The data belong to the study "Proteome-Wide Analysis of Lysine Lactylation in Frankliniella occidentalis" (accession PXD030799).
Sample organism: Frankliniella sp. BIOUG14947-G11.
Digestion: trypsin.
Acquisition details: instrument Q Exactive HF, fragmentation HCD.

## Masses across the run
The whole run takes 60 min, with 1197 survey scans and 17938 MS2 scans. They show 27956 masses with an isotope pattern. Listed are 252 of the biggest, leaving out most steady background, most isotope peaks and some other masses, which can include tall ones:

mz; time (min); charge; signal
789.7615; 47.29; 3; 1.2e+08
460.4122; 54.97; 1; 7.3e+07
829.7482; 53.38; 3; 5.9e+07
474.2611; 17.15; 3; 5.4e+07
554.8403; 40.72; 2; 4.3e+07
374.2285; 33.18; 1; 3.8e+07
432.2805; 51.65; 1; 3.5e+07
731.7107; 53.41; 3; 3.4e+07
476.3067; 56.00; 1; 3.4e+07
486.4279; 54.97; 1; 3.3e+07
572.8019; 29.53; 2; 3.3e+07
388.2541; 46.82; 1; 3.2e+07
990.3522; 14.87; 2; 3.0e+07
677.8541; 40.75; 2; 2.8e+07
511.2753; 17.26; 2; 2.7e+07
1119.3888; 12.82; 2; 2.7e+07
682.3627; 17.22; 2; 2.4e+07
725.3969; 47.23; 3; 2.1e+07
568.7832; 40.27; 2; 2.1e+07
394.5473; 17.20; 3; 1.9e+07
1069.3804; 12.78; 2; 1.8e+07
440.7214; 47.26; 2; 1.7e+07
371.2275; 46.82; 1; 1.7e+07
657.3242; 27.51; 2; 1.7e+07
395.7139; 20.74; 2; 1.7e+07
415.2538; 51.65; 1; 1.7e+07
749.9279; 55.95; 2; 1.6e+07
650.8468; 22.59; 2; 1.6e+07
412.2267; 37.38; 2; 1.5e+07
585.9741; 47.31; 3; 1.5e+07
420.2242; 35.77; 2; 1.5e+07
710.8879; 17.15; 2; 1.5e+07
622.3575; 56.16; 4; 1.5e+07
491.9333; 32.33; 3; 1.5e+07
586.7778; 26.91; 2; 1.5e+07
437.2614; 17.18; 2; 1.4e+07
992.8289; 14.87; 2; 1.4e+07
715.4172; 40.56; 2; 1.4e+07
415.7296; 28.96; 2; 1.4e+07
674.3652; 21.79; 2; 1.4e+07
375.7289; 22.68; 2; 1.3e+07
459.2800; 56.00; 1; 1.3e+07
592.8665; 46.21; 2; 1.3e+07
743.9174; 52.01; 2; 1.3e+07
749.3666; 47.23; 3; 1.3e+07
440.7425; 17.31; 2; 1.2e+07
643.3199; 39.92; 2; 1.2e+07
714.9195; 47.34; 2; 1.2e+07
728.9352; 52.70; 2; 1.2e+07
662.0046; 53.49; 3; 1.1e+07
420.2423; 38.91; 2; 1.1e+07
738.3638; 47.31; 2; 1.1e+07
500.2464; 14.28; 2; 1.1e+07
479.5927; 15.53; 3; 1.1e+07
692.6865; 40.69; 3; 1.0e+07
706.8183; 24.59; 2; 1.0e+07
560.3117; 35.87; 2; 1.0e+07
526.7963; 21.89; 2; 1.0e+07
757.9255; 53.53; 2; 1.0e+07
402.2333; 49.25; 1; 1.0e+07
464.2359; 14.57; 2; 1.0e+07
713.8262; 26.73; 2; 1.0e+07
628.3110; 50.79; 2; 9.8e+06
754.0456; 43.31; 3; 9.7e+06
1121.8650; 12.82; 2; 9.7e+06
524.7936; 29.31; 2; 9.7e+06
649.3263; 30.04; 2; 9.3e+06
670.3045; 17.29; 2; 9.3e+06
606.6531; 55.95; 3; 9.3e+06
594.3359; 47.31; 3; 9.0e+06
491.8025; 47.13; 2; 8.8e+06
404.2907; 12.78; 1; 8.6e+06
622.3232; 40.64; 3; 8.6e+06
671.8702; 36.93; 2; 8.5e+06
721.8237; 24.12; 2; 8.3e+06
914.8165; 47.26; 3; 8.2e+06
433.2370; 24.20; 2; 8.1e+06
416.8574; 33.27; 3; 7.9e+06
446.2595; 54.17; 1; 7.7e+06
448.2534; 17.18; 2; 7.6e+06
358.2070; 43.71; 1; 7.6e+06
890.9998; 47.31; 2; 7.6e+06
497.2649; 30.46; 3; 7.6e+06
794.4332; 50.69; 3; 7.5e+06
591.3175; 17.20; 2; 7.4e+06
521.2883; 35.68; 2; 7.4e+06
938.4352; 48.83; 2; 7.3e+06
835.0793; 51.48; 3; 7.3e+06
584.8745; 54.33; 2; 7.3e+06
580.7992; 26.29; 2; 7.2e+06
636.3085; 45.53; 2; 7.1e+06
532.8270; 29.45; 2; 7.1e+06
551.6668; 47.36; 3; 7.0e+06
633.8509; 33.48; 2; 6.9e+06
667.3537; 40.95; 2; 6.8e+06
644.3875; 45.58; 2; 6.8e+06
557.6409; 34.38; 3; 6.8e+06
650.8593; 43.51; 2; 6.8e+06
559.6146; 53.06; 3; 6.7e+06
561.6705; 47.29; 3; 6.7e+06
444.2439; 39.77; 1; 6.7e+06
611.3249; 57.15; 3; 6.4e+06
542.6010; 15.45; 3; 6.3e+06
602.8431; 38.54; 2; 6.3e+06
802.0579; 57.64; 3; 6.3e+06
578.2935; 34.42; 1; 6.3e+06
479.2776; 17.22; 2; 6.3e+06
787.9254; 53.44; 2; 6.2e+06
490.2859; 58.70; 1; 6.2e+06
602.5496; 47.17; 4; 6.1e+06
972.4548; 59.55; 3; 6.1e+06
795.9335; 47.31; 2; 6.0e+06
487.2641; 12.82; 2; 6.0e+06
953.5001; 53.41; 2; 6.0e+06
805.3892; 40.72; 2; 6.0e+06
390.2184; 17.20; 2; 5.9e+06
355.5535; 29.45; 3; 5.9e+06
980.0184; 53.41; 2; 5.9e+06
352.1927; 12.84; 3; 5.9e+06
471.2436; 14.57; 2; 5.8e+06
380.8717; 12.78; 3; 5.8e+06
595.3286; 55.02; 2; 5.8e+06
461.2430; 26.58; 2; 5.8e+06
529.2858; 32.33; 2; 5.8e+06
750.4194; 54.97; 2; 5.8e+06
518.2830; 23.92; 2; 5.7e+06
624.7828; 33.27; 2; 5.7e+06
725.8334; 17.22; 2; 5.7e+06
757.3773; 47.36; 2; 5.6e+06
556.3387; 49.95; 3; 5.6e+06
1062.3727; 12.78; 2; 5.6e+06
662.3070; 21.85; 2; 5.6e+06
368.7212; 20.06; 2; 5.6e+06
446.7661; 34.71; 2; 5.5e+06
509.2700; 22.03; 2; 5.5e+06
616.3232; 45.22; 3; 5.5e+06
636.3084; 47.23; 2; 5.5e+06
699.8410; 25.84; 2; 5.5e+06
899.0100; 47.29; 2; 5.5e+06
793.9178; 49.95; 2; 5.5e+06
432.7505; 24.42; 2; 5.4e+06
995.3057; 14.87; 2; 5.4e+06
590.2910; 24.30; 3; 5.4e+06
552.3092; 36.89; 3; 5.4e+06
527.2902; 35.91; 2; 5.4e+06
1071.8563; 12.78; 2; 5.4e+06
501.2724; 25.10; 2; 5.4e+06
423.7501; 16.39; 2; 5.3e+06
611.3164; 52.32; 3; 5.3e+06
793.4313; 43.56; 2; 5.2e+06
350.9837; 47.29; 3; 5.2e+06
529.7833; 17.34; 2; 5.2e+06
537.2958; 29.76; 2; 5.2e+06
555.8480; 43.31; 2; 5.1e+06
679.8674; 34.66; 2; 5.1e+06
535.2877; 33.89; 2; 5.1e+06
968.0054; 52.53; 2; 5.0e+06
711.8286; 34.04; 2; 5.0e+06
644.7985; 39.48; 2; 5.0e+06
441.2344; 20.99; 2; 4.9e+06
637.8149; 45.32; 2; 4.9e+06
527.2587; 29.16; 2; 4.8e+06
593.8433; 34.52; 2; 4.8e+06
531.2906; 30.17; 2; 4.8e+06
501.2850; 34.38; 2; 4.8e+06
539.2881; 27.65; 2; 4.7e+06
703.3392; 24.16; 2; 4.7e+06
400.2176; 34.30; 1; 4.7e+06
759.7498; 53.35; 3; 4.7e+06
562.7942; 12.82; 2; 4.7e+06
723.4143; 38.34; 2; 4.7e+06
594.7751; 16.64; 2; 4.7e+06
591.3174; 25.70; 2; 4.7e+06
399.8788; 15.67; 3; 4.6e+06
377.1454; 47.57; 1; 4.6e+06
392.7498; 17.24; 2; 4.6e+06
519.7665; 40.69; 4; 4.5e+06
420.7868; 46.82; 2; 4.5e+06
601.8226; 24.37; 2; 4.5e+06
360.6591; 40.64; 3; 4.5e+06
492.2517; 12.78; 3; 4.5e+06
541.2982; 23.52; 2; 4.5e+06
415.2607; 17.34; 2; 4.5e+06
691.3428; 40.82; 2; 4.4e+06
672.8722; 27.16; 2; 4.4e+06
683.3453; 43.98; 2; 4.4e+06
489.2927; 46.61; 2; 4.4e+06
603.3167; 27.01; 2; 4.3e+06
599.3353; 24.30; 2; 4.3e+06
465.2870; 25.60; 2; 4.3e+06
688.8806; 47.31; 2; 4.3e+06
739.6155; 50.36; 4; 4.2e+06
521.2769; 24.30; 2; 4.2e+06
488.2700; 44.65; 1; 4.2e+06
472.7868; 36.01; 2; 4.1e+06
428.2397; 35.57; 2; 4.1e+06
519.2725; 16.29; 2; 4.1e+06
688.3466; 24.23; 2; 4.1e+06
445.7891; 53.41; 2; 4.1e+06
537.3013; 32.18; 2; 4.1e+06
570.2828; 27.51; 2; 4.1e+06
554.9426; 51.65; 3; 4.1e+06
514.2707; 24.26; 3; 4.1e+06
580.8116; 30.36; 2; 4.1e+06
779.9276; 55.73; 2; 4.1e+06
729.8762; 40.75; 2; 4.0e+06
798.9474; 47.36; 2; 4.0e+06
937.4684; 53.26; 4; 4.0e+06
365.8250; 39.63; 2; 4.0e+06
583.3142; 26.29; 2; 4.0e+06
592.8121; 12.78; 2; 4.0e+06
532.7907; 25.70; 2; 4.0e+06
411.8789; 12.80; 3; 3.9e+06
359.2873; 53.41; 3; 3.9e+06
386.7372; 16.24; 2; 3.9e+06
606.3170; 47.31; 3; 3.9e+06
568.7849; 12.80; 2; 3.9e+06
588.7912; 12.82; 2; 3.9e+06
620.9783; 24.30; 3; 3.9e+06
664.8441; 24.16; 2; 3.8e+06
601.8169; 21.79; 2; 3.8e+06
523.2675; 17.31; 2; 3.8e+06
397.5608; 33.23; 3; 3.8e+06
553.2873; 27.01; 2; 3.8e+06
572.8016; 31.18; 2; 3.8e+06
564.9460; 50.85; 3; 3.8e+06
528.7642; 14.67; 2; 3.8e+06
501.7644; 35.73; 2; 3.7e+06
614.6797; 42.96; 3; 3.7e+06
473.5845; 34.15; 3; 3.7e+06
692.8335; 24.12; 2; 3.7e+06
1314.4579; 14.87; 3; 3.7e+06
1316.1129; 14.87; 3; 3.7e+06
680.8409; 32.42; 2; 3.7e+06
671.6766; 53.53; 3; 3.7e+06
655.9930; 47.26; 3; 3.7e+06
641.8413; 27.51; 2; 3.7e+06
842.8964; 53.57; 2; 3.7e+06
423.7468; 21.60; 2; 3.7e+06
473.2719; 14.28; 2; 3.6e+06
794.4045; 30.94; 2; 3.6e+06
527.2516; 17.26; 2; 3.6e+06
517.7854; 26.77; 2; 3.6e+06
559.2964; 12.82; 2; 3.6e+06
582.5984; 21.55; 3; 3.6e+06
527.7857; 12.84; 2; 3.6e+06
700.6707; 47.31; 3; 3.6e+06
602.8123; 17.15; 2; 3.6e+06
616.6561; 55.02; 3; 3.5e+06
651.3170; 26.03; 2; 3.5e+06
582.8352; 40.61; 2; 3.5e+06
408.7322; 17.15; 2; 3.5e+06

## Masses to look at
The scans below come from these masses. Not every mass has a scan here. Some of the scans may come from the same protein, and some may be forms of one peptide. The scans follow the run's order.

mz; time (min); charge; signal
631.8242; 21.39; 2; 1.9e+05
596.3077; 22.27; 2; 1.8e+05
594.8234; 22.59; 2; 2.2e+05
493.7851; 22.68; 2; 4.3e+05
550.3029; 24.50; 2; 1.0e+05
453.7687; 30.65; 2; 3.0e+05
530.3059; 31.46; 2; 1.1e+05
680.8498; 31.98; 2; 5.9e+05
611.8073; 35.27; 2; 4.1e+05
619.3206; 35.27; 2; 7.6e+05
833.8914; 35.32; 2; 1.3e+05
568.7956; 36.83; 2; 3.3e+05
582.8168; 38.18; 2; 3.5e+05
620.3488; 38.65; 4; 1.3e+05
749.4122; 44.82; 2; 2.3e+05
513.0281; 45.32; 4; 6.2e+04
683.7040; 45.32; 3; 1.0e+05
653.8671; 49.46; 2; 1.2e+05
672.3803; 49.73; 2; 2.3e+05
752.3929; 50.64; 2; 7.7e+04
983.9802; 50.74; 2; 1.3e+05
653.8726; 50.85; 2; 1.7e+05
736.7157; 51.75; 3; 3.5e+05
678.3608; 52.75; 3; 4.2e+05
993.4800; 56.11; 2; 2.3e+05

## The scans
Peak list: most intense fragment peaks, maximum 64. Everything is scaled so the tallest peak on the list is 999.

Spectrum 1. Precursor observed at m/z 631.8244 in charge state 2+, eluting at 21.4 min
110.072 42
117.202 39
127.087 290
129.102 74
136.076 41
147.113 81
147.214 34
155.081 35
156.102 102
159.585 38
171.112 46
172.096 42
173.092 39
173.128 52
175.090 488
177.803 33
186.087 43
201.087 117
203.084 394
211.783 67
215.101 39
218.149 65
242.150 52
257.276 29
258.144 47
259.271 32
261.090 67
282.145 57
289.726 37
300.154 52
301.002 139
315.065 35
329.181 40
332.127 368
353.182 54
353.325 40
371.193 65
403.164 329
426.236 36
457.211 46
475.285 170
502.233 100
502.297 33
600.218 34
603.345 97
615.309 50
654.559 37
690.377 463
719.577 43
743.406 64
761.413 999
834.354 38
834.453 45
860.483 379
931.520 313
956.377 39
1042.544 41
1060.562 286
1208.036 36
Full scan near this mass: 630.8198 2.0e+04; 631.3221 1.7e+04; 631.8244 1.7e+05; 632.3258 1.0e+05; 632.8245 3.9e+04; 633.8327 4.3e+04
Candidate: AMEAVASQGK(lac)AK - very likely
Protein: Phosphoglycerate mutase (LOC113215315, A0A6J1TG39, Frankliniella occidentalis)
Labelled peaks:
- y1-H2O, 129.102
- y1, 147.113
- internal AV, 171.112
- internal EA-CO, 173.092
- a2, 175.090
- internal QG, 186.087
- internal EA, 201.087
- b2, 203.084
- y2, 218.149
- internal AVA, 242.150
- internal GK(lac), 258.144
- internal ME, 261.090
- internal EAV-H2O, 282.145
- internal EAV, 300.154
- internal GK(lac)A, 329.181
- b3, 332.127
- internal EAVA, 371.193
- b4, 403.164
- y4, 475.285
- b5, 502.233
- y5, 603.345
- y6, 690.377
- y7-H2O, 743.406
- y7, 761.413
- y8, 860.483
- y9, 931.520
- y10-H2O, 1042.544
- y10, 1060.562

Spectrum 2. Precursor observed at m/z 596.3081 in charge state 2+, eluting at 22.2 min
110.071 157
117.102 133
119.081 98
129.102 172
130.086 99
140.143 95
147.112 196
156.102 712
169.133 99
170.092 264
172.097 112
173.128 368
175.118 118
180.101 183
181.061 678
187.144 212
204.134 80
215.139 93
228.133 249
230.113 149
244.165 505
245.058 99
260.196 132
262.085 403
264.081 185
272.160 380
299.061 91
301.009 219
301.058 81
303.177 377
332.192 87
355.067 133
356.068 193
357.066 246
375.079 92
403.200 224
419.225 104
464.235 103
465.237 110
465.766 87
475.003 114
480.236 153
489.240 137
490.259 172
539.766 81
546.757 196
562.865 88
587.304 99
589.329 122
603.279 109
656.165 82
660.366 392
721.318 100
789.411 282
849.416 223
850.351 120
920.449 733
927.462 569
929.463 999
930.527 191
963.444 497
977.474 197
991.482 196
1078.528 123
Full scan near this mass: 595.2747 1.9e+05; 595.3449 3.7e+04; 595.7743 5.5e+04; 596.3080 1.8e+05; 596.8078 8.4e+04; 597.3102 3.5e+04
Candidate: K(lac)AMEAVASQGK - very likely
Protein: Phosphoglycerate mutase (LOC113215315, A0A6J1TG39, Frankliniella occidentalis)
Labelled peaks:
- y1-H2O, 129.102
- y1-NH3, 130.086
- y1, 147.112
- a1, 173.128
- y2, 204.134
- a2, 244.165
- b2, 272.160
- y3, 332.192
- b3, 403.200
- y4, 419.225
- y5, 490.259
- parent-H2O 2+, 587.304
- y6, 589.329
- b5, 603.279
- y7, 660.366
- y8, 789.411
- y9, 920.449
- y10, 991.482

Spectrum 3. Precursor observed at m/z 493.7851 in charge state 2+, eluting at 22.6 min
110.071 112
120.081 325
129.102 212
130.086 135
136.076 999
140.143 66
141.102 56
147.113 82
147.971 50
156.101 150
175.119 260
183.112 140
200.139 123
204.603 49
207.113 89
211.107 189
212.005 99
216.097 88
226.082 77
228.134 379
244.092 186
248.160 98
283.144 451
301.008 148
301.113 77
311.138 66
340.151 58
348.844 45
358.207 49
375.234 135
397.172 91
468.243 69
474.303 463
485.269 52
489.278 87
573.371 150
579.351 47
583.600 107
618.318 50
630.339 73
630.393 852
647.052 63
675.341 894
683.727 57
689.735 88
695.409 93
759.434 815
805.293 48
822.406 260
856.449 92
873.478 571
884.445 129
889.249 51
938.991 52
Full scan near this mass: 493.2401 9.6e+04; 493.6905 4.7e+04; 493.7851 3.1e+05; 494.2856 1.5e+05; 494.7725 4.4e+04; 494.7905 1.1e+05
Candidate: INEGVVK(lac)R - very likely
Protein: Aldo-keto reductase family 1 member B1 (LOC113207808, A0A6J1SLW2, Frankliniella occidentalis)
Labelled peaks:
- y1, 175.119
- a2, 200.139
- b2-NH3, 211.107
- internal NE-CO, 216.097
- internal NE-H2O, 226.082
- b2, 228.134
- internal NE, 244.092
- internal NEG, 301.113
- b3-NH3, 340.151
- y2-NH3, 358.207
- y2, 375.234
- b4-NH3, 397.172
- y3, 474.303
- parent-NH3 2+, 485.269
- y4, 573.371
- y5, 630.393
- y6, 759.434
- y7-NH3, 856.449
- y7, 873.478

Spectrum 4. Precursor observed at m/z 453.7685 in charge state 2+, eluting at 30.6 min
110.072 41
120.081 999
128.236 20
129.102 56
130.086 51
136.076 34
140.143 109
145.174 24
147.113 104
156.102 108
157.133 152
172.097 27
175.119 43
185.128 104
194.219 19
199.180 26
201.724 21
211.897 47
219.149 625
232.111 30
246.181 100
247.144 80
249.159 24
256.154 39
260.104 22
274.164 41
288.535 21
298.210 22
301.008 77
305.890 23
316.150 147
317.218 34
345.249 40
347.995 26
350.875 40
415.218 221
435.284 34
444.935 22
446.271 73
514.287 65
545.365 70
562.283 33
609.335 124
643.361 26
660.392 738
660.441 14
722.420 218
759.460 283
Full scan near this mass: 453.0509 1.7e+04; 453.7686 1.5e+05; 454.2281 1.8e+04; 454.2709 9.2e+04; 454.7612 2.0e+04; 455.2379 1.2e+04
Candidate: FVDK(lac)VVK - very likely
Protein: Thioredoxin, mitochondrial (LOC113206015, A0A6J1SED9, Frankliniella occidentalis)
Labelled peaks:
- immonium F, 120.081
- y1-H2O, 129.102
- y1-NH3, 130.086
- y1, 147.113
- a2, 219.149
- y2, 246.181
- b2, 247.144
- internal DK(lac), 316.150
- y3, 345.249
- internal VDK(lac), 415.218
- internal VDK(lac)V, 514.287
- y4, 545.365
- b4, 562.283
- y5-NH3, 643.361
- y5, 660.392
- y6, 759.460

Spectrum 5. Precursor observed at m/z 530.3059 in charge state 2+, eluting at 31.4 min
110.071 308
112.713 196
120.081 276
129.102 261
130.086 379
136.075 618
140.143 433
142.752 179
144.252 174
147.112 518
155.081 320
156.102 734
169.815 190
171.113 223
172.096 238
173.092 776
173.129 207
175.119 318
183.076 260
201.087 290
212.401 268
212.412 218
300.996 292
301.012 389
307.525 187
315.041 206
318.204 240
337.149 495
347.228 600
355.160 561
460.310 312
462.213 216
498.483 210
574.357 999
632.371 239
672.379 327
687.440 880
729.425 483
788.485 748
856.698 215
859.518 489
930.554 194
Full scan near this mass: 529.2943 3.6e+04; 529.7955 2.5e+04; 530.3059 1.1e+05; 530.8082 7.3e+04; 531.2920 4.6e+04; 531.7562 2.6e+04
Candidate: EAATLNLK(lac)K - very likely
Protein: Protein phosphatase PP2A regulatory subunit A (LOC113208898, A0A6J1SRG4, Frankliniella occidentalis)
Labelled peaks:
- y1-H2O, 129.102
- y1-NH3, 130.086
- y1, 147.112
- a2, 173.092
- b2-H2O, 183.076
- b2, 201.087
- y2, 347.228
- b4-H2O, 355.160
- y3, 460.310
- y4, 574.357
- y5, 687.440
- y6, 788.485
- y7, 859.518
- y8, 930.554

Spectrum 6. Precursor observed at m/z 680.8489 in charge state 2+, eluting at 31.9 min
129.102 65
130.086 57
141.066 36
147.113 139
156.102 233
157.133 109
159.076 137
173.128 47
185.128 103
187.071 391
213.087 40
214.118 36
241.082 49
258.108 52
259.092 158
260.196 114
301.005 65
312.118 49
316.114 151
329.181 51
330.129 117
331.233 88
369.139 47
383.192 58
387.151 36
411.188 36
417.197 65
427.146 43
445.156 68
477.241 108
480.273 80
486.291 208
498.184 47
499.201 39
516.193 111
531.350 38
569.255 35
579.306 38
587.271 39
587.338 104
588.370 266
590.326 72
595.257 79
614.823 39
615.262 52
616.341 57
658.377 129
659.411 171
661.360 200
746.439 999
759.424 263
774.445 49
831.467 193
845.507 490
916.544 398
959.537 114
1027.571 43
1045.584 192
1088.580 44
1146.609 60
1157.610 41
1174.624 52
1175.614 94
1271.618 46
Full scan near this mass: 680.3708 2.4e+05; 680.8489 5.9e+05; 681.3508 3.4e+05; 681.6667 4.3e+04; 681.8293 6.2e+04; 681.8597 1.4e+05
Candidate: GEEEAVSAGK(lac)ALK - very likely
Protein: Phosphoglycerate mutase (LOC113215315, A0A6J1TG39, Frankliniella occidentalis)
Labelled peaks:
- y1-H2O, 129.102
- y1-NH3, 130.086
- y1, 147.113
- internal AL-CO, 157.133
- a2, 159.076
- internal AL, 185.128
- b2, 187.071
- internal EE-H2O, 241.082
- internal EE, 259.092
- y2, 260.196
- internal EEA-H2O, 312.118
- b3, 316.114
- internal AGK(lac), 329.181
- internal EEA, 330.129
- y3, 331.233
- b4-H2O, 427.146
- b4, 445.156
- b5-H2O, 498.184
- b5, 516.193
- y4, 531.350
- y11-NH3 2+, 579.306
- y5, 588.370
- b6, 615.262
- y6, 659.411
- y7, 746.439
- y8, 845.507
- y9, 916.544
- y10-H2O, 1027.571
- y10, 1045.584
- y11-NH3, 1157.610
- y11, 1174.624

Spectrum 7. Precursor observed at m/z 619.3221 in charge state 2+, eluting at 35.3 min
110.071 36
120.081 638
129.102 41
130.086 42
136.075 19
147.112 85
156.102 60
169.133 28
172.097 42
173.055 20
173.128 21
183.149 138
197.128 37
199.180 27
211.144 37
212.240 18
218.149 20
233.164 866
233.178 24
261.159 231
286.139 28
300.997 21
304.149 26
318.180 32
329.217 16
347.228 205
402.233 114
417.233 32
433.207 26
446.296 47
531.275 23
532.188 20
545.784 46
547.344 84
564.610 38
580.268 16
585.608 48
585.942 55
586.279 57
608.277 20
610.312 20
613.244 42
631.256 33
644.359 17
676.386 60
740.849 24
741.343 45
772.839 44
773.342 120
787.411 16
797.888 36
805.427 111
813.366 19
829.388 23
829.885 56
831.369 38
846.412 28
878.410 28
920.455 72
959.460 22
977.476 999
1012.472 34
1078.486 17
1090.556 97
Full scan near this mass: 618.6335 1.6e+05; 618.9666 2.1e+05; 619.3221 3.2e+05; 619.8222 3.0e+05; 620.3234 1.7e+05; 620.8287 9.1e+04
Candidate: FLGDEETVK(lac)K - very likely
Protein: Phosphoglycerate mutase (LOC113215315, A0A6J1TG39, Frankliniella occidentalis)
Labelled peaks:
- immonium F, 120.081
- y1-H2O, 129.102
- y1-NH3, 130.086
- y1, 147.112
- internal GD, 173.055
- a2, 233.164
- b2, 261.159
- internal LGD, 286.139
- b3, 318.180
- y2-H2O, 329.217
- y2, 347.228
- b4, 433.207
- y3, 446.296
- y9 2+, 545.784
- y4, 547.344
- parent-H2O 2+, 610.312
- y5, 676.386
- y6-H2O, 787.411
- y6, 805.427
- y7, 920.455
- y8-H2O, 959.460
- y8, 977.476
- y9, 1090.556

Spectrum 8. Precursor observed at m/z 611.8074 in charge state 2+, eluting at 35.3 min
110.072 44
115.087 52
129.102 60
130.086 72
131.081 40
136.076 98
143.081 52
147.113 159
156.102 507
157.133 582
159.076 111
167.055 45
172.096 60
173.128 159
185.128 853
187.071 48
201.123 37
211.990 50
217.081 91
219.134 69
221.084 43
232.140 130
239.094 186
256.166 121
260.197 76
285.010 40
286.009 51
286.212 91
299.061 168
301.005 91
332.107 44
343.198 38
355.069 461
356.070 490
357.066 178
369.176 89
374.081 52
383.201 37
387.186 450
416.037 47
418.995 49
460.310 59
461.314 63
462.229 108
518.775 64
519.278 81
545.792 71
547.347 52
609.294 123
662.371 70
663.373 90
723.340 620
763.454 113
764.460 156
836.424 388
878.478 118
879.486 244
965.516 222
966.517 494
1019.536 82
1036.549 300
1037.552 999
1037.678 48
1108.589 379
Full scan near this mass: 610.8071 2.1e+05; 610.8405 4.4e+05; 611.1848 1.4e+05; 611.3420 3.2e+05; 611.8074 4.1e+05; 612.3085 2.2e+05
Candidate: GEK(lac)INFTEGR - very likely
Protein: Glucose-6-phosphate isomerase (LOC113209585, A0A6J1SQ90, Frankliniella occidentalis)
Labelled peaks:
- a2, 159.076
- b2, 187.071
- y2, 232.140
- b3-H2O, 369.176
- b3, 387.186
- y4, 462.229
- y8 2+, 518.775
- y8 2+ 13C, 519.278
- y5, 609.294
- y6, 723.340
- y7, 836.424
- y8, 1036.549

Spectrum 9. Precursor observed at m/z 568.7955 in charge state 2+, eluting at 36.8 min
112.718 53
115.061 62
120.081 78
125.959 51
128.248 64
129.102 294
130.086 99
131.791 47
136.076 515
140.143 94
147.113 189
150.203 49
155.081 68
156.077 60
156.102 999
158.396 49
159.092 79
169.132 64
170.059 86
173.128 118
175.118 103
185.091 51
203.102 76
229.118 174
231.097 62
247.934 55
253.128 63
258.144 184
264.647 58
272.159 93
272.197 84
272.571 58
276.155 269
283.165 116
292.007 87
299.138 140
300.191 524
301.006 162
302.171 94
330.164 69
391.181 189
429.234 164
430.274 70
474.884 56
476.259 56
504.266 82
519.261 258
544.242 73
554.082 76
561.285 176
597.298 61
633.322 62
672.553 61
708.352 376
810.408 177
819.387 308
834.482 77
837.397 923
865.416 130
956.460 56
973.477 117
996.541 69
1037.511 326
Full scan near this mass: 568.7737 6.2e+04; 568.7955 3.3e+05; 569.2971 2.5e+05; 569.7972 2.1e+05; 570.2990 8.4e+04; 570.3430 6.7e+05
Candidate: VK(lac)EFGIDEK - very likely
Protein: Glucose-6-phosphate isomerase (LOC113209585, A0A6J1SQ90, Frankliniella occidentalis)
Labelled peaks:
- immonium F, 120.081
- y1-H2O, 129.102
- y1-NH3, 130.086
- y1, 147.113
- internal ID, 229.118
- y2-H2O, 258.144
- a2, 272.197
- y2, 276.155
- b2-NH3, 283.165
- b2, 300.191
- internal K(lac)E-CO, 302.171
- internal K(lac)E, 330.164
- y3, 391.181
- b3, 429.234
- y4, 504.266
- y8 2+, 519.261
- y5, 561.285
- b5, 633.322
- y6, 708.352
- y7-H2O, 819.387
- y7, 837.397
- y8, 1037.511

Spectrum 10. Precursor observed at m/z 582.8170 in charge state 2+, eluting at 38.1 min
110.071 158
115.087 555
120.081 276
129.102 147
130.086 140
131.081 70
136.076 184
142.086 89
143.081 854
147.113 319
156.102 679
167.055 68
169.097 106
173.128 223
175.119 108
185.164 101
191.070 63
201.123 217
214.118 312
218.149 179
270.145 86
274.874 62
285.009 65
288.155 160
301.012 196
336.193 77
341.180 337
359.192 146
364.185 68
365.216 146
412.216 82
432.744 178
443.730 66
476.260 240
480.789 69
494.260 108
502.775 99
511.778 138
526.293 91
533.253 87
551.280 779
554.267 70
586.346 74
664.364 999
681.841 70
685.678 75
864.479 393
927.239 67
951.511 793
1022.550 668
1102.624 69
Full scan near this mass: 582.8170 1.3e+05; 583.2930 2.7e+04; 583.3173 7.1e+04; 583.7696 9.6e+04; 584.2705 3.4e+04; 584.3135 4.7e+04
Candidate: AAASK(lac)LGEFAK - very likely
Protein: Protein phosphatase PP2A regulatory subunit A (LOC113208898, A0A6J1SRG4, Frankliniella occidentalis)
Labelled peaks:
- a2, 115.087
- immonium F, 120.081
- y1-H2O, 129.102
- y1-NH3, 130.086
- b2, 143.081
- y1, 147.113
- y2-NH3, 201.123
- b3, 214.118
- y2, 218.149
- internal SK(lac)-H2O, 270.145
- internal SK(lac), 288.155
- b7 2+, 336.193
- internal ASK(lac)-H2O, 341.180
- internal ASK(lac), 359.192
- y3, 365.216
- y7 2+, 432.744
- y8 2+, 476.260
- y4, 494.260
- y9-H2O 2+, 502.775
- y9 2+, 511.778
- y5, 551.280
- y6, 664.364
- y7, 864.479
- y8, 951.511
- y9, 1022.550

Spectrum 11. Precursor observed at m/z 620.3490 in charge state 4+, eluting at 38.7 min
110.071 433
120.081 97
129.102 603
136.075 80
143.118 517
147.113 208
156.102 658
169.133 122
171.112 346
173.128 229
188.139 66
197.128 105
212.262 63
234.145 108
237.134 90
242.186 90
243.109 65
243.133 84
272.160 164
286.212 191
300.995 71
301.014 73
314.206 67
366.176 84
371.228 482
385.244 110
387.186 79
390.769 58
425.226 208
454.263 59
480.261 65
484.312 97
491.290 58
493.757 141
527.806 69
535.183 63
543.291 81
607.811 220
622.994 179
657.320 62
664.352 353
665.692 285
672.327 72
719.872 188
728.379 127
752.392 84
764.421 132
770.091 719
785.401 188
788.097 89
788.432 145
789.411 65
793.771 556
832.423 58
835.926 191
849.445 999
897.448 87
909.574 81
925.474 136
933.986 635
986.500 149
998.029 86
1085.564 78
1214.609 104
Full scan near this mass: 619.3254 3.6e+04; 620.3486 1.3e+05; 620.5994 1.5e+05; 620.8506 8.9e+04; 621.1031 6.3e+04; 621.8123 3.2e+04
Candidate: VAK(lac)IKPVTNQIEVHPYLNQSK - very likely
Protein: Aldo-keto reductase family 1 member B1 (LOC113207808, A0A6J1SLW2, Frankliniella occidentalis)
Labelled peaks:
- immonium H, 110.071
- y1-H2O, 129.102
- immonium Y, 136.075
- a2, 143.118
- y1, 147.113
- internal PV-CO, 169.133
- b2, 171.112
- internal PV, 197.128
- y2, 234.145
- internal VH, 237.134
- internal IK, 242.186
- internal NQ, 243.109
- internal IE, 243.133
- internal AK(lac), 272.160
- internal K(lac)I-CO, 286.212
- internal K(lac)I, 314.206
- internal EVH, 366.176
- b3, 371.228
- internal AK(lac)I, 385.244
- y7 2+, 425.226
- b4, 484.312
- y8 2+, 493.757
- y9 2+, 543.291
- y10 2+, 607.811
- y16 3+, 622.994
- y11 2+, 664.352
- y17 3+, 665.692
- y12-NH3 2+, 719.872
- y12 2+, 728.379
- y6, 752.392
- y19 3+, 770.091
- y13 2+, 785.401
- y20 3+, 793.771
- y7-NH3, 832.423
- y14 2+, 835.926
- y7, 849.445
- b8, 909.574
- y16-NH3 2+, 925.474
- y16 2+, 933.986
- y8, 986.500
- y17 2+, 998.029
- y9, 1085.564
- y10, 1214.609

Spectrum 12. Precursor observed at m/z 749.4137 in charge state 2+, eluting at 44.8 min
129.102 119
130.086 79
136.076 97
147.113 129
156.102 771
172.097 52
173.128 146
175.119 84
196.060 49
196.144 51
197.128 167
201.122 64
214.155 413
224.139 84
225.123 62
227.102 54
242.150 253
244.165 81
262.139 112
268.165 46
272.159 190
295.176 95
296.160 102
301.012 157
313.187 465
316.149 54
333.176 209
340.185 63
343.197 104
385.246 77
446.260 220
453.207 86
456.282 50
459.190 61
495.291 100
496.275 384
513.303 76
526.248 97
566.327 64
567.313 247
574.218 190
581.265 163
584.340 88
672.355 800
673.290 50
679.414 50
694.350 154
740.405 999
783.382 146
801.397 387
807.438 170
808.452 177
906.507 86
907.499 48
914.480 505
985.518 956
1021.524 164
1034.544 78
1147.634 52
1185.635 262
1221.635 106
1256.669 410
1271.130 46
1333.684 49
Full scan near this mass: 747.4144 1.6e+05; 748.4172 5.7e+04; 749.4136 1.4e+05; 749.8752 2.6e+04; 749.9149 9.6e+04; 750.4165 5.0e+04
Candidate: QLAK(lac)AIEPELADK - very likely
Protein: Glucose-6-phosphate isomerase (LOC113209585, A0A6J1SQ90, Frankliniella occidentalis)
Labelled peaks:
- y1-H2O, 129.102
- y1-NH3, 130.086
- y1, 147.113
- a2, 214.155
- b2-H2O, 224.139
- b2-NH3, 225.123
- internal EP, 227.102
- b2, 242.150
- internal AK(lac)-CO, 244.165
- y2, 262.139
- internal AK(lac), 272.159
- b3-H2O, 295.176
- b3-NH3, 296.160
- b3, 313.187
- y3-NH3, 316.149
- y3, 333.176
- internal IEP, 340.185
- internal AK(lac)A, 343.197
- internal LAK(lac), 385.246
- y4, 446.260
- internal LAK(lac)A, 456.282
- b4-H2O, 495.291
- b4-NH3, 496.275
- b4, 513.303
- internal PELAD, 526.248
- b5-H2O, 566.327
- b5-NH3, 567.313
- b5, 584.340
- y6, 672.355
- b6-H2O, 679.414
- parent-H2O 2+, 740.405
- y7-H2O, 783.382
- y7, 801.397
- b7-H2O, 808.452
- y8, 914.480
- y9, 985.518
- b9-H2O, 1034.544
- b10-H2O, 1147.634
- y10, 1185.635
- y11, 1256.669

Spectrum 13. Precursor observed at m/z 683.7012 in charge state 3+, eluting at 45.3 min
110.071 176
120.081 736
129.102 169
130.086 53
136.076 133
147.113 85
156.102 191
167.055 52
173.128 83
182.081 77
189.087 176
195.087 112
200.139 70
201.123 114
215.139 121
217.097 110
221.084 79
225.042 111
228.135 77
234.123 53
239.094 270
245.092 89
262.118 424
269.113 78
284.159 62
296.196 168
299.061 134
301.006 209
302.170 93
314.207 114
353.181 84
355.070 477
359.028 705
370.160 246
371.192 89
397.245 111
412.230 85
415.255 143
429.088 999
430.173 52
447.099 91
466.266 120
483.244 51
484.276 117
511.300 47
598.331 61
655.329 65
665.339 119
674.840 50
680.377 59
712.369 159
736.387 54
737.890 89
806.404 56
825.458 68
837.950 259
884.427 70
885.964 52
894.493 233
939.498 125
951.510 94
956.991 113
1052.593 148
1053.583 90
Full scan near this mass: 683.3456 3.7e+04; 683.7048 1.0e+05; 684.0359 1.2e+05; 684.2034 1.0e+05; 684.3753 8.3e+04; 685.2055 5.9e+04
Candidate: FNIK(lac)DGHIININSVAGHK - very likely
Protein: Farnesol dehydrogenase (LOC113212801, A0A6J1T9N5, Frankliniella occidentalis)
Labelled peaks:
- immonium H, 110.071
- immonium F, 120.081
- y1-H2O, 129.102
- y1-NH3, 130.086
- y1, 147.113
- internal VAG, 228.135
- a2, 234.123
- b2-NH3, 245.092
- b2, 262.118
- y4, 412.230
- y5, 511.300
- y6, 598.331
- y13 2+, 680.377
- y7, 712.369
- y14 2+, 737.890
- y8, 825.458
- y15 2+, 837.950
- b7, 884.427
- y16 2+, 894.493
- y9, 939.498
- y17 2+, 951.510
- y10, 1052.593

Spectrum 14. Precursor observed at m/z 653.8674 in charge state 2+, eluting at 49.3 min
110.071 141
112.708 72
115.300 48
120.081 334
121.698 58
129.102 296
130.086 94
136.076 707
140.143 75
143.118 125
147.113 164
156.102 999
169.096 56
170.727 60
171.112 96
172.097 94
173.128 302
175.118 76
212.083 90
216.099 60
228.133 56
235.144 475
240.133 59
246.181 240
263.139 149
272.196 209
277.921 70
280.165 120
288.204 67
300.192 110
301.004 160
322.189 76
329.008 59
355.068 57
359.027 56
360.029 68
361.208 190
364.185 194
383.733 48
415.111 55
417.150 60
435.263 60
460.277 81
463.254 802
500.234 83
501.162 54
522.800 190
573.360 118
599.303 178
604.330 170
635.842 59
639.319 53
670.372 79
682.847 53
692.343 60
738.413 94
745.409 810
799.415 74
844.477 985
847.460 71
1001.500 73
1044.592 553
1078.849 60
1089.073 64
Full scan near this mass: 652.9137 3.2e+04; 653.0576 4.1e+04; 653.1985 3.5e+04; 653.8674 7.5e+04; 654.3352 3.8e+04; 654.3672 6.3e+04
Candidate: VYK(lac)VGDIVDVK - very likely
Protein: Large ribosomal subunit protein eL21 (LOC113211747, A0A6J1T5T9, Frankliniella occidentalis)
Labelled peaks:
- y1-H2O, 129.102
- y1-NH3, 130.086
- immonium Y, 136.076
- y1, 147.113
- a2, 235.144
- y2, 246.181
- b2, 263.139
- internal K(lac)V-CO, 272.196
- internal K(lac)V, 300.192
- y3, 361.208
- internal YK(lac), 364.185
- a3, 435.263
- y4, 460.277
- b3, 463.254
- y9 2+, 522.800
- y5, 573.360
- y10 2+, 604.330
- y6-H2O, 670.372
- y7, 745.409
- y8, 844.477
- b7, 847.460
- y9, 1044.592

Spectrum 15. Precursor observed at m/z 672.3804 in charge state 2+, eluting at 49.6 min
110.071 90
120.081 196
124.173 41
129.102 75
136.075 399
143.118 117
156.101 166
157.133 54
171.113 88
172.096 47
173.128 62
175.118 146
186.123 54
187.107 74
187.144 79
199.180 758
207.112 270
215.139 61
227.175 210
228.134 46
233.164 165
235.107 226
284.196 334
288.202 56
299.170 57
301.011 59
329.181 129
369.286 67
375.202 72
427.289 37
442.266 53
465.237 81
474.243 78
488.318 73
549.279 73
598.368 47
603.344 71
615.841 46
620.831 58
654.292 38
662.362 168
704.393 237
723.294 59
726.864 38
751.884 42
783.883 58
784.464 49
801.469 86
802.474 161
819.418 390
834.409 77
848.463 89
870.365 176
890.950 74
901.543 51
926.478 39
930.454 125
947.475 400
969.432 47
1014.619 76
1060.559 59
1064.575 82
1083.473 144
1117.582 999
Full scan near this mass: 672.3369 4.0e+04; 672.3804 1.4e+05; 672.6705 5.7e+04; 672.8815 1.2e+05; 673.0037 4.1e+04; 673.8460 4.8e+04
Candidate: LIGLQDTDK(lac)LR - very likely
Protein: Thioredoxin, mitochondrial (LOC113206015, A0A6J1SED9, Frankliniella occidentalis)
Labelled peaks:
- internal IG-CO, 143.118
- internal IG, 171.113
- y1, 175.118
- a2, 199.180
- b2, 227.175
- b3, 284.196
- y2, 288.202
- internal GLQ, 299.170
- y7-H2O 2+, 465.237
- y7 2+, 474.243
- y3, 488.318
- y4, 603.344
- y10 2+, 615.841
- y5, 704.393
- y6, 819.418
- y7-NH3, 930.454
- y7, 947.475
- y8, 1060.559
- y9, 1117.582

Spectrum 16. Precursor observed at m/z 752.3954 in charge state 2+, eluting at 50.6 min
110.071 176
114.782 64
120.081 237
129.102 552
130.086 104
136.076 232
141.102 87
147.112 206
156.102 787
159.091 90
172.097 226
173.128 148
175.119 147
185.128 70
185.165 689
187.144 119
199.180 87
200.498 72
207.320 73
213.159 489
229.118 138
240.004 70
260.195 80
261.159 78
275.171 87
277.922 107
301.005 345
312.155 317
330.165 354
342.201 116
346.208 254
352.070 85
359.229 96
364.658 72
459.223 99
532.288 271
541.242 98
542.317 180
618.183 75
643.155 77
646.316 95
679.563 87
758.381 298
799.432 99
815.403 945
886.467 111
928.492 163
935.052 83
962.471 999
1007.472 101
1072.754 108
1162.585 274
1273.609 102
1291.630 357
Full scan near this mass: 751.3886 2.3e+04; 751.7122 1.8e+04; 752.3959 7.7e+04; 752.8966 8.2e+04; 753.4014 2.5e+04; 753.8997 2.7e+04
Candidate: LVEK(lac)FGPEWAQK - very likely
Protein: Protein phosphatase PP2A regulatory subunit A (LOC113208898, A0A6J1SRG4, Frankliniella occidentalis)
Labelled peaks:
- immonium F, 120.081
- y1-H2O, 129.102
- y1-NH3, 130.086
- y1, 147.112
- immonium W, 159.091
- a2, 185.165
- b2, 213.159
- internal VE, 229.118
- y2, 275.171
- internal EK(lac)-H2O, 312.155
- internal EK(lac), 330.165
- b3, 342.201
- y3, 346.208
- y4, 532.288
- b4, 542.317
- y10 2+, 646.316
- y6, 758.381
- y7, 815.403
- y8, 962.471
- y9, 1162.585
- y10-H2O, 1273.609
- y10, 1291.630

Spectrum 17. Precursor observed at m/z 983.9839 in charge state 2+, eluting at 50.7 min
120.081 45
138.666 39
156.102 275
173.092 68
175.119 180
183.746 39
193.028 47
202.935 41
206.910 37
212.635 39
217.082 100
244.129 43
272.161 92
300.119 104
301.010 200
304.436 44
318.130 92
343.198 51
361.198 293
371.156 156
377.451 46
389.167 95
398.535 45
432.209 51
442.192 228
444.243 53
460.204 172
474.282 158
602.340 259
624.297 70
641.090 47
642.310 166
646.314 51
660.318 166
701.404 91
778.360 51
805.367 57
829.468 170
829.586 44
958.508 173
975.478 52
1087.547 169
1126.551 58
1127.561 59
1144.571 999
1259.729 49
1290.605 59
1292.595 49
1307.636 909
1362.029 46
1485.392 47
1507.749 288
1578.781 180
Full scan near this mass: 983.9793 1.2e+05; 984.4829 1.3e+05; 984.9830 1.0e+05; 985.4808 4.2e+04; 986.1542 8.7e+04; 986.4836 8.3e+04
Candidate: SETAAK(lac)YGEEQVQIWR - very likely
Protein: Phosphoglycerate mutase (LOC113215315, A0A6J1TG39, Frankliniella occidentalis)
Labelled peaks:
- internal TA, 173.092
- y1, 175.119
- b2, 217.082
- internal TAA, 244.129
- internal AK(lac), 272.161
- b3-H2O, 300.119
- b3, 318.130
- internal AAK(lac), 343.198
- y2, 361.198
- b4-H2O, 371.156
- b4, 389.167
- a5, 432.209
- b5-H2O, 442.192
- internal TAAK(lac), 444.243
- b5, 460.204
- y3, 474.282
- y4, 602.340
- b6-H2O, 642.310
- b6, 660.318
- y5, 701.404
- b7-H2O, 805.367
- y6, 829.468
- y7, 958.508
- y8, 1087.547
- y9-H2O, 1126.551
- y9-H2O 13C, 1127.561
- y9, 1144.571
- y10-NH3, 1290.605
- y10, 1307.636
- y11, 1507.749
- y12, 1578.781

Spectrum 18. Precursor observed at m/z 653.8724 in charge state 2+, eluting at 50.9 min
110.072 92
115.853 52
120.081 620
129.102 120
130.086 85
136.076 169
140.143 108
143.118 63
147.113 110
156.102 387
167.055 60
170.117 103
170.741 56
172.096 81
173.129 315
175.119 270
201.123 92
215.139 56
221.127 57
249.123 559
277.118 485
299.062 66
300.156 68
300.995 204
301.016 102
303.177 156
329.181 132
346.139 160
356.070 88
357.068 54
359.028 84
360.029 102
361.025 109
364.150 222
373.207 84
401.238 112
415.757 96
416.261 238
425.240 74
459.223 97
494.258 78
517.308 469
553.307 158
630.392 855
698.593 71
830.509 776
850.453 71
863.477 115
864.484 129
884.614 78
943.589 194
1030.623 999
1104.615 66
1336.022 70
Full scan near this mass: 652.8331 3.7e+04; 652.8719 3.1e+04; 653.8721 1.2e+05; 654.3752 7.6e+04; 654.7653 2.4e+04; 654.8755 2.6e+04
Candidate: FESLK(lac)LTIQR - very likely
Protein: Phosphoglycerate mutase (LOC113215315, A0A6J1TG39, Frankliniella occidentalis)
Labelled peaks:
- immonium F, 120.081
- internal SL-CO, 173.129
- y1, 175.119
- internal SL, 201.123
- internal LT, 215.139
- a2, 249.123
- b2, 277.118
- y2, 303.177
- b3-H2O, 346.139
- b3, 364.150
- internal SLK(lac), 401.238
- y6 2+, 415.757
- y3, 416.261
- b4-H2O, 459.223
- y4, 517.308
- y5, 630.392
- y6, 830.509
- y7, 943.589
- y8, 1030.623

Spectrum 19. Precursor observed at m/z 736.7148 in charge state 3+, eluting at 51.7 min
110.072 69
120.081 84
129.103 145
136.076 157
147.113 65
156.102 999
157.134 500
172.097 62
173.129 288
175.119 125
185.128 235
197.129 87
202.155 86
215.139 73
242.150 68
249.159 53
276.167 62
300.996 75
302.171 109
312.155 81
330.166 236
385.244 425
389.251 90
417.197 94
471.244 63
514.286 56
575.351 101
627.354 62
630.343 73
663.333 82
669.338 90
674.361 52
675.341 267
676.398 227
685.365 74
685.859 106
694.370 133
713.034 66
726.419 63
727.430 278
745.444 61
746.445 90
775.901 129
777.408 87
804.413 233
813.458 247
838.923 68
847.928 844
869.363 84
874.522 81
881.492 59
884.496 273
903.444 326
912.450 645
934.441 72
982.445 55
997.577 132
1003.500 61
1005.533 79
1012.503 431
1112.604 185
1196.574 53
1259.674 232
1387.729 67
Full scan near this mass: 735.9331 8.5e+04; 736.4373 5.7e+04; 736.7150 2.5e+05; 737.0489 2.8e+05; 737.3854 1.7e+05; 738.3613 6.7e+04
Candidate: ALK(lac)ESGYQFDIAHTSVLTR - very likely
Protein: Phosphoglycerate mutase (LOC113215315, A0A6J1TG39, Frankliniella occidentalis)
Labelled peaks:
- immonium H, 110.072
- immonium F, 120.081
- immonium Y, 136.076
- a2, 157.134
- y1, 175.119
- b2, 185.128
- internal LT-H2O, 197.129
- internal LT, 215.139
- y2, 276.167
- internal K(lac)E-CO, 302.171
- internal K(lac)E-H2O, 312.155
- internal K(lac)E, 330.166
- b3, 385.244
- y3, 389.251
- internal K(lac)ES, 417.197
- b4, 514.286
- y5, 575.351
- y11 2+, 630.343
- y17 3+, 675.341
- y6, 676.398
- y12-H2O 2+, 685.365
- y12-NH3 2+, 685.859
- y12 2+, 694.370
- y18 3+, 713.034
- y13 2+, 775.901
- y14 2+, 804.413
- y7, 813.458
- y15-H2O 2+, 838.923
- y15 2+, 847.928
- y8, 884.496
- y16-H2O 2+, 903.444
- y16 2+, 912.450
- y9, 997.577
- y17-H2O 2+, 1003.500
- y17 2+, 1012.503
- y10, 1112.604
- y11, 1259.674
- y12, 1387.729

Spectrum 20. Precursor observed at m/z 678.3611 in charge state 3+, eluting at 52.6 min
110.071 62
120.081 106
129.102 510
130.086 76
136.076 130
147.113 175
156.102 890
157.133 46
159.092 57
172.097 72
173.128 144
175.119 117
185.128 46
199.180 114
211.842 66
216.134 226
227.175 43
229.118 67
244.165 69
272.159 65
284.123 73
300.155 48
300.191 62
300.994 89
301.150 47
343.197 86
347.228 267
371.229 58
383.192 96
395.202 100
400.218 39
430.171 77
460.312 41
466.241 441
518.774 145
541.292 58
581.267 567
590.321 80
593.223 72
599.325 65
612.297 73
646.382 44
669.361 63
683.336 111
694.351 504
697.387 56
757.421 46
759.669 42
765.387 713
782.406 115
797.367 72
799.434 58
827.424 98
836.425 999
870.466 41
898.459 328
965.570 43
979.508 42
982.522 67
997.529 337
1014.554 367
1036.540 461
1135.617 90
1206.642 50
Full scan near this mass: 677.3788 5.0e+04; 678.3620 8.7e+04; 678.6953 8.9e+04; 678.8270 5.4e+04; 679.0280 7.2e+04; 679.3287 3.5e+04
Candidate: SKPGEVTQAVK(lac)AAIDAGYR - very likely
Protein: Aldo-keto reductase family 1 member B1 (LOC113207808, A0A6J1SLW2, Frankliniella occidentalis)
Labelled peaks:
- immonium Y, 136.076
- internal AI-CO, 157.133
- y1, 175.119
- internal AI, 185.128
- b2, 216.134
- internal EV, 229.118
- internal K(lac)A-CO, 244.165
- internal K(lac)A, 272.159
- internal PGE, 284.123
- internal AID, 300.155
- internal VK(lac), 300.191
- internal TQA, 301.150
- internal K(lac)AA, 343.197
- internal AVK(lac), 371.229
- internal PGEV, 383.192
- y3, 395.202
- internal VTQA, 400.218
- y4, 466.241
- y9 2+, 518.774
- y5, 581.267
- b11-H2O 2+, 590.321
- b11 2+, 599.325
- internal PGEVTQ, 612.297
- y6, 694.351
- y7, 765.387
- a8, 799.434
- b8, 827.424
- y8, 836.425
- a9, 870.466
- b9, 898.459
- b10, 997.529
- y9, 1036.540
- y10, 1135.617
- y11, 1206.642

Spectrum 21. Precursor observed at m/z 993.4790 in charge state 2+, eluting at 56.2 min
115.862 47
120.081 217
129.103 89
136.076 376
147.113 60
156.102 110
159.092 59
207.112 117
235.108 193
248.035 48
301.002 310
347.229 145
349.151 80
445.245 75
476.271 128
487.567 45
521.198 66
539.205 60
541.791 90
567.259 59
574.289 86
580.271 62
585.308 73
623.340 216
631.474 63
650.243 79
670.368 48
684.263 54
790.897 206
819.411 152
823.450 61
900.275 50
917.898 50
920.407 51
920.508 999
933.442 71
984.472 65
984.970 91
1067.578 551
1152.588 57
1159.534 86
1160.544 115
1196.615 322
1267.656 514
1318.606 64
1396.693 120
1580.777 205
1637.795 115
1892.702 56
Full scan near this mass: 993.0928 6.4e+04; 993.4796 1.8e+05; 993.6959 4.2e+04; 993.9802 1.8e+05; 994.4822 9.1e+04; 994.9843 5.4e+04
Candidate: YANGPSEAEFPK(lac)FESLK - very likely
Protein: Phosphoglycerate mutase (LOC113215315, A0A6J1TG39, Frankliniella occidentalis)
Labelled peaks:
- immonium F, 120.081
- y1-H2O, 129.103
- immonium Y, 136.076
- y1, 147.113
- a2, 207.112
- b2, 235.108
- y3, 347.229
- b3, 349.151
- internal FPK(lac), 445.245
- y4, 476.271
- internal EFPK(lac), 574.289
- y5, 623.340
- y13 2+, 790.897
- y14 2+, 819.411
- y6, 823.450
- y7, 920.508
- parent-H2O 2+, 984.472
- parent-NH3 2+, 984.970
- y8, 1067.578
- y9, 1196.615
- y10, 1267.656
- y11, 1396.693
- y13, 1580.777
- y14, 1637.795

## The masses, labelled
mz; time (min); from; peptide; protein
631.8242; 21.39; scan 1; AMEAVASQGK(lac)AK; Phosphoglycerate mutase (A0A6J1TG39)
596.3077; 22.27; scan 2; K(lac)AMEAVASQGK; Phosphoglycerate mutase (A0A6J1TG39)
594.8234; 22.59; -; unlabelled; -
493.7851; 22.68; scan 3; INEGVVK(lac)R; Aldo-keto reductase family 1 member B1 (A0A6J1SLW2)
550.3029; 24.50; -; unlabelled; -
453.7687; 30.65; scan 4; FVDK(lac)VVK; Thioredoxin, mitochondrial (A0A6J1SED9)
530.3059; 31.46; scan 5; EAATLNLK(lac)K; Protein phosphatase PP2A regulatory subunit A (A0A6J1SRG4)
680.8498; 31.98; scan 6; GEEEAVSAGK(lac)ALK; Phosphoglycerate mutase (A0A6J1TG39)
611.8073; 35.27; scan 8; GEK(lac)INFTEGR; Glucose-6-phosphate isomerase (A0A6J1SQ90)
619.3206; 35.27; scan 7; FLGDEETVK(lac)K; Phosphoglycerate mutase (A0A6J1TG39)
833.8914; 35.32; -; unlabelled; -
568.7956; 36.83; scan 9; VK(lac)EFGIDEK; Glucose-6-phosphate isomerase (A0A6J1SQ90)
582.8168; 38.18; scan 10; AAASK(lac)LGEFAK; Protein phosphatase PP2A regulatory subunit A (A0A6J1SRG4)
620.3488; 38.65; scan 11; VAK(lac)IKPVTNQIEVHPYLNQSK; Aldo-keto reductase family 1 member B1 (A0A6J1SLW2)
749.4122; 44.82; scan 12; QLAK(lac)AIEPELADK; Glucose-6-phosphate isomerase (A0A6J1SQ90)
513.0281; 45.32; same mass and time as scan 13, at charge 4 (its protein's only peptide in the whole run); FNIK(lac)DGHIININSVAGHK; Farnesol dehydrogenase (A0A6J1T9N5) (rests on one peptide)
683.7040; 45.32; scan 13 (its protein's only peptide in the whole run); FNIK(lac)DGHIININSVAGHK; Farnesol dehydrogenase (A0A6J1T9N5) (rests on one peptide)
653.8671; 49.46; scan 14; VYK(lac)VGDIVDVK; Large ribosomal subunit protein eL21 (A0A6J1T5T9)
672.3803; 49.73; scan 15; LIGLQDTDK(lac)LR; Thioredoxin, mitochondrial (A0A6J1SED9)
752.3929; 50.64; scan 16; LVEK(lac)FGPEWAQK; Protein phosphatase PP2A regulatory subunit A (A0A6J1SRG4)
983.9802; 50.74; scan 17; SETAAK(lac)YGEEQVQIWR; Phosphoglycerate mutase (A0A6J1TG39)
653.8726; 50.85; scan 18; FESLK(lac)LTIQR; Phosphoglycerate mutase (A0A6J1TG39)
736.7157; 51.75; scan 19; ALK(lac)ESGYQFDIAHTSVLTR; Phosphoglycerate mutase (A0A6J1TG39)
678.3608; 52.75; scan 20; SKPGEVTQAVK(lac)AAIDAGYR; Aldo-keto reductase family 1 member B1 (A0A6J1SLW2)
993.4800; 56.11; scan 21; YANGPSEAEFPK(lac)FESLK; Phosphoglycerate mutase (A0A6J1TG39)

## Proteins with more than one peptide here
- Scans 1, 2, 6, 7, 17, 18, 19 and 21: 8 peptides of Phosphoglycerate mutase (LOC113215315, A0A6J1TG39, Frankliniella occidentalis). These scans cover residues 34-62, 101-116, 142-163 and 233-254 of its 254 residues.
- Scans 3, 11 and 20: 3 peptides of Aldo-keto reductase family 1 member B1 (LOC113207808, A0A6J1SLW2, Frankliniella occidentalis). These scans cover residues 27-45, 67-74 and 176-196 of its 317 residues.
- Scans 4 and 15: 2 peptides of Thioredoxin, mitochondrial (LOC113206015, A0A6J1SED9, Frankliniella occidentalis). These scans cover residues 126-136 and 138-144 of its 146 residues.
- Scans 5, 10 and 16: 3 peptides of Protein phosphatase PP2A regulatory subunit A (LOC113208898, A0A6J1SRG4, Frankliniella occidentalis). These scans cover residues 186-196 and 462-482 of its 590 residues.
- Scans 8, 9 and 12: 3 peptides of Glucose-6-phosphate isomerase (LOC113209585, A0A6J1SQ90, Frankliniella occidentalis). These scans cover residues 87-96, 252-260 and 519-531 of its 552 residues.